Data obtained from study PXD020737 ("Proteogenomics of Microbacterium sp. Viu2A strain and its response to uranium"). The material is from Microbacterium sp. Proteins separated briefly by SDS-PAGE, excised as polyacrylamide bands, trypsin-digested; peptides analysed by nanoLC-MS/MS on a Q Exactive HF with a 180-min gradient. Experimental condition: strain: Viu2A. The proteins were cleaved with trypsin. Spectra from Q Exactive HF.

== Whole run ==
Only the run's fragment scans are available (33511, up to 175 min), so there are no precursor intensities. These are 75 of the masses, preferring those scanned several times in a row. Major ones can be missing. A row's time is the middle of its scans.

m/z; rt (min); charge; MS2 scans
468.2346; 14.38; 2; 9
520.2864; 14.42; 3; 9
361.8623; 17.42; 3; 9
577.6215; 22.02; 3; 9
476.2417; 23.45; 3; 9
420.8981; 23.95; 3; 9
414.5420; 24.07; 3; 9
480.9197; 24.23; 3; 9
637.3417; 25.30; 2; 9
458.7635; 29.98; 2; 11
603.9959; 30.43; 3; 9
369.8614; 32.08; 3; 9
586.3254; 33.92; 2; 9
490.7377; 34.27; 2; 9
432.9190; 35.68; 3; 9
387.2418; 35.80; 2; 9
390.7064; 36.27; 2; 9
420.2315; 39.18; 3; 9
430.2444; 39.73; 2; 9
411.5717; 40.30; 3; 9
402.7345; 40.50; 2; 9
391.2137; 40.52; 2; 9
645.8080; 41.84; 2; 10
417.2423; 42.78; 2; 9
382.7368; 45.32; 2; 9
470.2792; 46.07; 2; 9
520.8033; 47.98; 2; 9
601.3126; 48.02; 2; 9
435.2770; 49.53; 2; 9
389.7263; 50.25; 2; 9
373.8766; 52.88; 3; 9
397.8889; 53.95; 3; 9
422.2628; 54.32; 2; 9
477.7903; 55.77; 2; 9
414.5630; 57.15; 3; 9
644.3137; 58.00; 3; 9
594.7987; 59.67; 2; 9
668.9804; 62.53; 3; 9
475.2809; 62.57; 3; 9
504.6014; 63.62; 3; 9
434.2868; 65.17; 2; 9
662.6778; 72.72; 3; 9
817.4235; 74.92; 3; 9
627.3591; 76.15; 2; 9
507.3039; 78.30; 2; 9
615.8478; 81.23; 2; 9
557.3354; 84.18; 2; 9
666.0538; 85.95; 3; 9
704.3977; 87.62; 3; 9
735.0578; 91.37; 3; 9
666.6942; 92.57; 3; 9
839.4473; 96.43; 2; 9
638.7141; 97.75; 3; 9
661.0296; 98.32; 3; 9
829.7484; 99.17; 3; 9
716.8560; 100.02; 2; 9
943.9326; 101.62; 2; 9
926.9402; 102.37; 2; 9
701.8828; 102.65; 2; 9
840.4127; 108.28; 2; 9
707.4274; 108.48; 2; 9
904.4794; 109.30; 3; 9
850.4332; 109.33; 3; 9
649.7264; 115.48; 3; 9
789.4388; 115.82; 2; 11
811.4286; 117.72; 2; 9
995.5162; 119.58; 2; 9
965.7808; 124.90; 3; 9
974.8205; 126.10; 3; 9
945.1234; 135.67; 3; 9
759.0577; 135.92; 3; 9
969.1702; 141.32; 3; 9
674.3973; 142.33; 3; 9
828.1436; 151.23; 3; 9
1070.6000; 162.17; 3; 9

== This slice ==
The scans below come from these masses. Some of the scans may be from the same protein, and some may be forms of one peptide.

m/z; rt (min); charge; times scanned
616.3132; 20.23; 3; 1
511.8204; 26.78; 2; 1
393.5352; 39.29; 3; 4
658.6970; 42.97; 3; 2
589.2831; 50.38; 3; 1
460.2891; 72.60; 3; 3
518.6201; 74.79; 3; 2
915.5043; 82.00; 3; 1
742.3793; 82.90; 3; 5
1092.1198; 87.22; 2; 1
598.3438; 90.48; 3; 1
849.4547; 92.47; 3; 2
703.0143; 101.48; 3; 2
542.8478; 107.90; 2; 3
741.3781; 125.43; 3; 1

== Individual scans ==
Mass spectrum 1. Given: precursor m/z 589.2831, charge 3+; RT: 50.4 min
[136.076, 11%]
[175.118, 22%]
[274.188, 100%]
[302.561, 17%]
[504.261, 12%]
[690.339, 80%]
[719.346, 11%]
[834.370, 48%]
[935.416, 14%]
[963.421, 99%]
Sequences that fit:
  RAFETGGDELTAEDVR 0.90
Peaks accounted for:
| m/z | ion |
|---|---|
| 175.118 | y1 |
| 274.188 | y2 |
| 504.261 | b4 |
| 690.339 | y6 |
| 719.346 | b7 |
| 834.370 | b8 |
| 935.416 | a9 |
| 963.421 | b9 |

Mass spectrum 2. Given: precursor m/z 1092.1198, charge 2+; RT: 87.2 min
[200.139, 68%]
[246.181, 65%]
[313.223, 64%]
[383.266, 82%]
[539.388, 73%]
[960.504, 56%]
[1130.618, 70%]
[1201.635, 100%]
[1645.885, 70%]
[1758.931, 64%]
Sequences that fit:
  AKLILTNEVAGLGSAGDVVEVK 0.90
Peaks accounted for:
| m/z | ion |
|---|---|
| 200.139 | b2 |
| 246.181 | y2 |
| 313.223 | b3 |
| 539.388 | b5 |
| 960.504 | y10 |
| 1130.618 | y12 |
| 1201.635 | y13 |

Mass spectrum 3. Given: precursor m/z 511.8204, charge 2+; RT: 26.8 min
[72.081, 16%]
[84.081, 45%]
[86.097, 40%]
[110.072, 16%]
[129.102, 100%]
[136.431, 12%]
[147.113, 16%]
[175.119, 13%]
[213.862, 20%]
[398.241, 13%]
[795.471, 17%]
Sequences that fit:
  KVHITSPIK 0.90
Peaks accounted for:
| m/z | ion |
|---|---|
| 72.081 | immonium V |
| 84.081 | immonium K-NH3 |
| 86.097 | immonium L/I |
| 110.072 | immonium H |
| 129.102 | y1-H2O |
| 147.113 | y1 |
| 398.241 | y7²⁺ |
| 795.471 | y7 |

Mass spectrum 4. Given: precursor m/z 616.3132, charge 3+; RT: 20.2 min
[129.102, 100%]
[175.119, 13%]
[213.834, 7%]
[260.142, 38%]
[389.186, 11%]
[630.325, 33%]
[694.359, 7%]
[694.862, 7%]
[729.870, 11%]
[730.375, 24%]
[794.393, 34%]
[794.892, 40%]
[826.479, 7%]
Sequences that fit:
  MKEAQGPTPAGTSRPYR 0.90
Peaks accounted for:
| m/z | ion |
|---|---|
| 175.119 | y1 |
| 260.142 | b2 |
| 389.186 | b3 |
| 630.325 | y12²⁺ |
| 694.359 | y13²⁺ |
| 694.862 | y13²⁺ iso1 |
| 729.870 | y14²⁺ |
| 794.393 | y15²⁺ |
| 794.892 | y15²⁺ iso1 |

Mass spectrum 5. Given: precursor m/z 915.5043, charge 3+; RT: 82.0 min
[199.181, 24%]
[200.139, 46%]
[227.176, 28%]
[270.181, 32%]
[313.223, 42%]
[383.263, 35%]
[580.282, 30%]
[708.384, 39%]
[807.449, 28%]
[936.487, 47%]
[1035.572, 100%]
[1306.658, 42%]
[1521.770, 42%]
Against scan 2, the neutral mass is about 561.27 Da heavier. Recurring here: scan 2's b2 and b3. Moved by the same mass: scan 2's y2 to 807.449 (y7 here), y10 to 1521.770 (y15 here).
Sequences that fit:
  AKLILTNEVAGLGSAGDVVEVKNGYAR 0.90
Peaks accounted for:
| m/z | ion |
|---|---|
| 199.181 | int(LI-CO) |
| 200.139 | b2 |
| 227.176 | int(LI) |
| 313.223 | b3 |
| 580.282 | y5 |
| 708.384 | y6 |
| 807.449 | y7 |
| 936.487 | y8 |
| 1035.572 | y9 |
| 1306.658 | y12 |
| 1521.770 | y15 |

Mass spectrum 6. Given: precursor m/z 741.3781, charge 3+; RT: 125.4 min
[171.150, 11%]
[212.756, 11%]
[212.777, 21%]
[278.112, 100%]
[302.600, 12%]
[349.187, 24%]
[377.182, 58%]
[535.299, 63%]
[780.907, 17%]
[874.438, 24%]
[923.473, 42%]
Sequences that fit:
  GGYVVADVDAALGRVEDAFAAR 0.60
Peaks accounted for:
| m/z | ion |
|---|---|
| 278.112 | b3 |
| 349.187 | a4 |
| 377.182 | b4 |
| 535.299 | y5 |
| 780.907 | y15²⁺ |
| 923.473 | y18²⁺ |

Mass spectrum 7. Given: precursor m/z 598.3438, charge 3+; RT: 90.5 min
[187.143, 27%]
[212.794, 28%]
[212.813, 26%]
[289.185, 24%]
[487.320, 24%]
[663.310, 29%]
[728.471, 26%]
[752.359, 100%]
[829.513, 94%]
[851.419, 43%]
Sequences that fit:
  LHDDVTAVITLQVVAAK 0.90
Peaks accounted for:
| m/z | ion |
|---|---|
| 289.185 | y3 |
| 487.320 | y5 |
| 663.310 | b6-H2O |
| 728.471 | y7 |
| 752.359 | b7 |
| 829.513 | y8 |
| 851.419 | b8 |

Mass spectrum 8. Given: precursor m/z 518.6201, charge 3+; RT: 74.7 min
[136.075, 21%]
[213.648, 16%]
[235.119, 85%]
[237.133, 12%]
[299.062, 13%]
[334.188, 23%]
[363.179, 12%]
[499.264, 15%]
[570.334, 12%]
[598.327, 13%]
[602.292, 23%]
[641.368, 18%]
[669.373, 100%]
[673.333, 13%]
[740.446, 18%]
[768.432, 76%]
Sequences that fit:
  NLRDVAVLAPHVYS 0.90
Peaks accounted for:
| m/z | ion |
|---|---|
| 136.075 | immonium Y |
| 235.119 | int(PH) |
| 237.133 | int(HV) |
| 334.188 | int(PHV) |
| 499.264 | b4 |
| 570.334 | a5 |
| 598.327 | b5 |
| 602.292 | y5 |
| 669.373 | b6 |
| 673.333 | y6 |
| 740.446 | a7 |
| 768.432 | b7 |

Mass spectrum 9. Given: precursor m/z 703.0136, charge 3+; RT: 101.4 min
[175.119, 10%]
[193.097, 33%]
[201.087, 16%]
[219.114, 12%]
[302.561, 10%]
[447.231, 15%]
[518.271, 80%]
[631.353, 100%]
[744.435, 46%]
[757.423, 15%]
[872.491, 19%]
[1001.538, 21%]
Sequences that fit:
  FAGSVTVDEEAEQIIANGTR 0.90
Peaks accounted for:
| m/z | ion |
|---|---|
| 175.119 | y1 |
| 201.087 | int(EA) |
| 219.114 | b2 |
| 447.231 | y4 |
| 518.271 | y5 |
| 631.353 | y6 |
| 744.435 | y7 |
| 872.491 | y8 |
| 1001.538 | y9 |

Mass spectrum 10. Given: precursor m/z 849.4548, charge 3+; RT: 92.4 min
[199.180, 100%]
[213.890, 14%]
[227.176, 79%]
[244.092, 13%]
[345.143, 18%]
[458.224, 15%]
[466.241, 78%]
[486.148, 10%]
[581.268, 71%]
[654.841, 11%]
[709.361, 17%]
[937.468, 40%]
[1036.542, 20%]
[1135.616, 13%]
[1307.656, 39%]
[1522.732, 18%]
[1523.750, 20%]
Sequences that fit:
  LILTNEVAGLGSAGDVVEVKN[Deamidated]GYAR 0.90
Peaks accounted for:
| m/z | ion |
|---|---|
| 199.180 | a2 |
| 227.176 | b2 |
| 244.092 | int(NE) |
| 458.224 | int(LTNE) |
| 466.241 | y4 |
| 581.268 | y5 |
| 709.361 | y6 |
| 937.468 | y8 |
| 1036.542 | y9 |
| 1135.616 | y10 |
| 1307.656 | y12 |
| 1522.732 | y15 |

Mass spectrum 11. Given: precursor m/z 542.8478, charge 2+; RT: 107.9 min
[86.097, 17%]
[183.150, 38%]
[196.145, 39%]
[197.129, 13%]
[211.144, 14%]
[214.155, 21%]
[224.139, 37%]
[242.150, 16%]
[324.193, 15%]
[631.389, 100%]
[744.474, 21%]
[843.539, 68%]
Sequences that fit:
  QLVLPLFVR 0.90
Peaks accounted for:
| m/z | ion |
|---|---|
| 86.097 | immonium L/I |
| 183.150 | int(LP-CO) |
| 211.144 | int(LP) |
| 214.155 | a2 |
| 224.139 | b2-H2O |
| 242.150 | b2 |
| 324.193 | b3-NH3 |
| 631.389 | y5 |
| 744.474 | y6 |
| 843.539 | y7 |

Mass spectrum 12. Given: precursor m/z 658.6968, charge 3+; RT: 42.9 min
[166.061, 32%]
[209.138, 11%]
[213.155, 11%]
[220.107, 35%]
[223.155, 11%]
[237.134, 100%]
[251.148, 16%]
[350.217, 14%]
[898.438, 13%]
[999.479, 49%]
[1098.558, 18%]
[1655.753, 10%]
Sequences that fit:
  VHITSPIKVTGEHEATVR 0.90
Peaks accounted for:
| m/z | ion |
|---|---|
| 209.138 | a2 |
| 223.155 | int(HI-CO) |
| 237.134 | b2 |
| 251.148 | int(HI) |
| 350.217 | b3 |
| 898.438 | y8 |
| 999.479 | y9 |
| 1098.558 | y10 |

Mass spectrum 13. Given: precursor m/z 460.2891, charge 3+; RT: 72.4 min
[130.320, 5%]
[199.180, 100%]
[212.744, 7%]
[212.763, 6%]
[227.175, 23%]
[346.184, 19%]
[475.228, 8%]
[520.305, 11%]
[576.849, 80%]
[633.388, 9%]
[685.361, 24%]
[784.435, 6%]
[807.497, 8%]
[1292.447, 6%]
Sequences that fit:
  LIIVRVPLEGGGR 0.99
Peaks accounted for:
| m/z | ion |
|---|---|
| 199.180 | a2 |
| 227.175 | b2 |
| 346.184 | y4 |
| 475.228 | y5 |
| 520.305 | y10²⁺ |
| 576.849 | y11²⁺ |
| 633.388 | y12²⁺ |
| 685.361 | y7 |
| 784.435 | y8 |

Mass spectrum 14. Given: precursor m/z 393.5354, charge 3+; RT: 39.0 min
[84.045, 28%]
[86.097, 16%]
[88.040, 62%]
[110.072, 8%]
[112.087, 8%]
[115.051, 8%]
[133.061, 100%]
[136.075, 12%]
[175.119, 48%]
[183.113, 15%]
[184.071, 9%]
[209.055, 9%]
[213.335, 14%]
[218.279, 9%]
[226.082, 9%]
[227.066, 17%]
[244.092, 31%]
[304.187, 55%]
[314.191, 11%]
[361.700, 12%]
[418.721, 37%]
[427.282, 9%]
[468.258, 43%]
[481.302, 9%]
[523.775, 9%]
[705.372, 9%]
Sequences that fit:
  DQVNDYLRR 0.99
Peaks accounted for:
| m/z | ion |
|---|---|
| 84.045 | immonium Q-NH3 |
| 86.097 | immonium L/I |
| 88.040 | a1 |
| 112.087 | immonium R-NH3 |
| 136.075 | immonium Y |
| 175.119 | y1 |
| 226.082 | b2-H2O |
| 227.066 | b2-NH3 |
| 244.092 | b2 |
| 304.187 | y4²⁺ |
| 314.191 | y2-NH3 |
| 361.700 | y5²⁺ |
| 418.721 | y6²⁺ |
| 427.282 | y3-NH3 |
| 468.258 | y7²⁺ |
| 523.775 | y8-NH3²⁺ |
| 705.372 | y5-NH3 |

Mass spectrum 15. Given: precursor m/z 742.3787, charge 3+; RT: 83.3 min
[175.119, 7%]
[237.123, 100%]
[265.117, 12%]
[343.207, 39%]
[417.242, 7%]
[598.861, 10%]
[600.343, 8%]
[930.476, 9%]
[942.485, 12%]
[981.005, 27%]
Sequences that fit:
  TYTNGFTEDERLVVGSAPLR 0.90
Peaks accounted for:
| m/z | ion |
|---|---|
| 175.119 | y1 |
| 237.123 | a2 |
| 265.117 | b2 |
| 598.861 | y11²⁺ |
| 600.343 | y6 |
| 930.476 | y17²⁺ |
| 981.005 | y18²⁺ |

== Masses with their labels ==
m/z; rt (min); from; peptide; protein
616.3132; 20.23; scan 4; MKEAQGPTPAGTSRPYR; Uncharacterized protein (A0AAD3ZY39)
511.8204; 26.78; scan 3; KVHITSPIK; rplI
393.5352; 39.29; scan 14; DQVNDYLRR; Glyceraldehyde-3-phosphate dehydrogenase (A0AAD3ZZN4)
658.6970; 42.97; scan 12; VHITSPIKVTGEHEATVR; rplI
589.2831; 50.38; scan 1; RAFETGGDELTAEDVR; DivIVA domain-containing protein (A0AAJ5V8V8)
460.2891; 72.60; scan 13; LIIVRVPLEGGGR; DUF3117 domain-containing protein (A0ACD4B2Q2)
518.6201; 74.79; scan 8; NLRDVAVLAPHVYS; hpt
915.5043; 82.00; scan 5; AKLILTNEVAGLGSAGDVVEVKNGYAR; rplI
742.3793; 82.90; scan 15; TYTNGFTEDERLVVGSAPLR; Uncharacterized protein (A0AAD3ZY39)
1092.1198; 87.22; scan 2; AKLILTNEVAGLGSAGDVVEVK; rplI
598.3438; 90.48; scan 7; LHDDVTAVITLQVVAAK; rplI
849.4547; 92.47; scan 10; LILTNEVAGLGSAGDVVEVKN[Deamidated]GYAR; rplI
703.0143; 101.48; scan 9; FAGSVTVDEEAEQIIANGTR; Glyceraldehyde-3-phosphate dehydrogenase (A0AAD3ZZN4)
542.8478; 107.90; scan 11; QLVLPLFVR; hemB
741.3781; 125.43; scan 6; GGYVVADVDAALGRVEDAFAAR (uncertain); DivIVA domain-containing protein (A0AAJ5V8V8), if the peptide is right

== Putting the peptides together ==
- Scans 2, 3, 5, 7, 10 and 12: 6 peptides of 50S ribosomal protein L9 (rplI, A0ACD4B6M7, Microbacterium maritypicum). These scans cover residues 2-28 and 115-150 of its 150 residues.
- Scans 4 and 15: 2 peptides of Uncharacterized protein (F6W70_14360, A0AAD3ZY39, Microbacterium maritypicum). These scans cover residues 1-17 and 71-90 of its 162 residues.
- Scans 9 and 14: 2 peptides of Glyceraldehyde-3-phosphate dehydrogenase (F6W70_04825, A0AAD3ZZN4, Microbacterium maritypicum). These scans cover residues 183-202 and 388-396 of its 482 residues.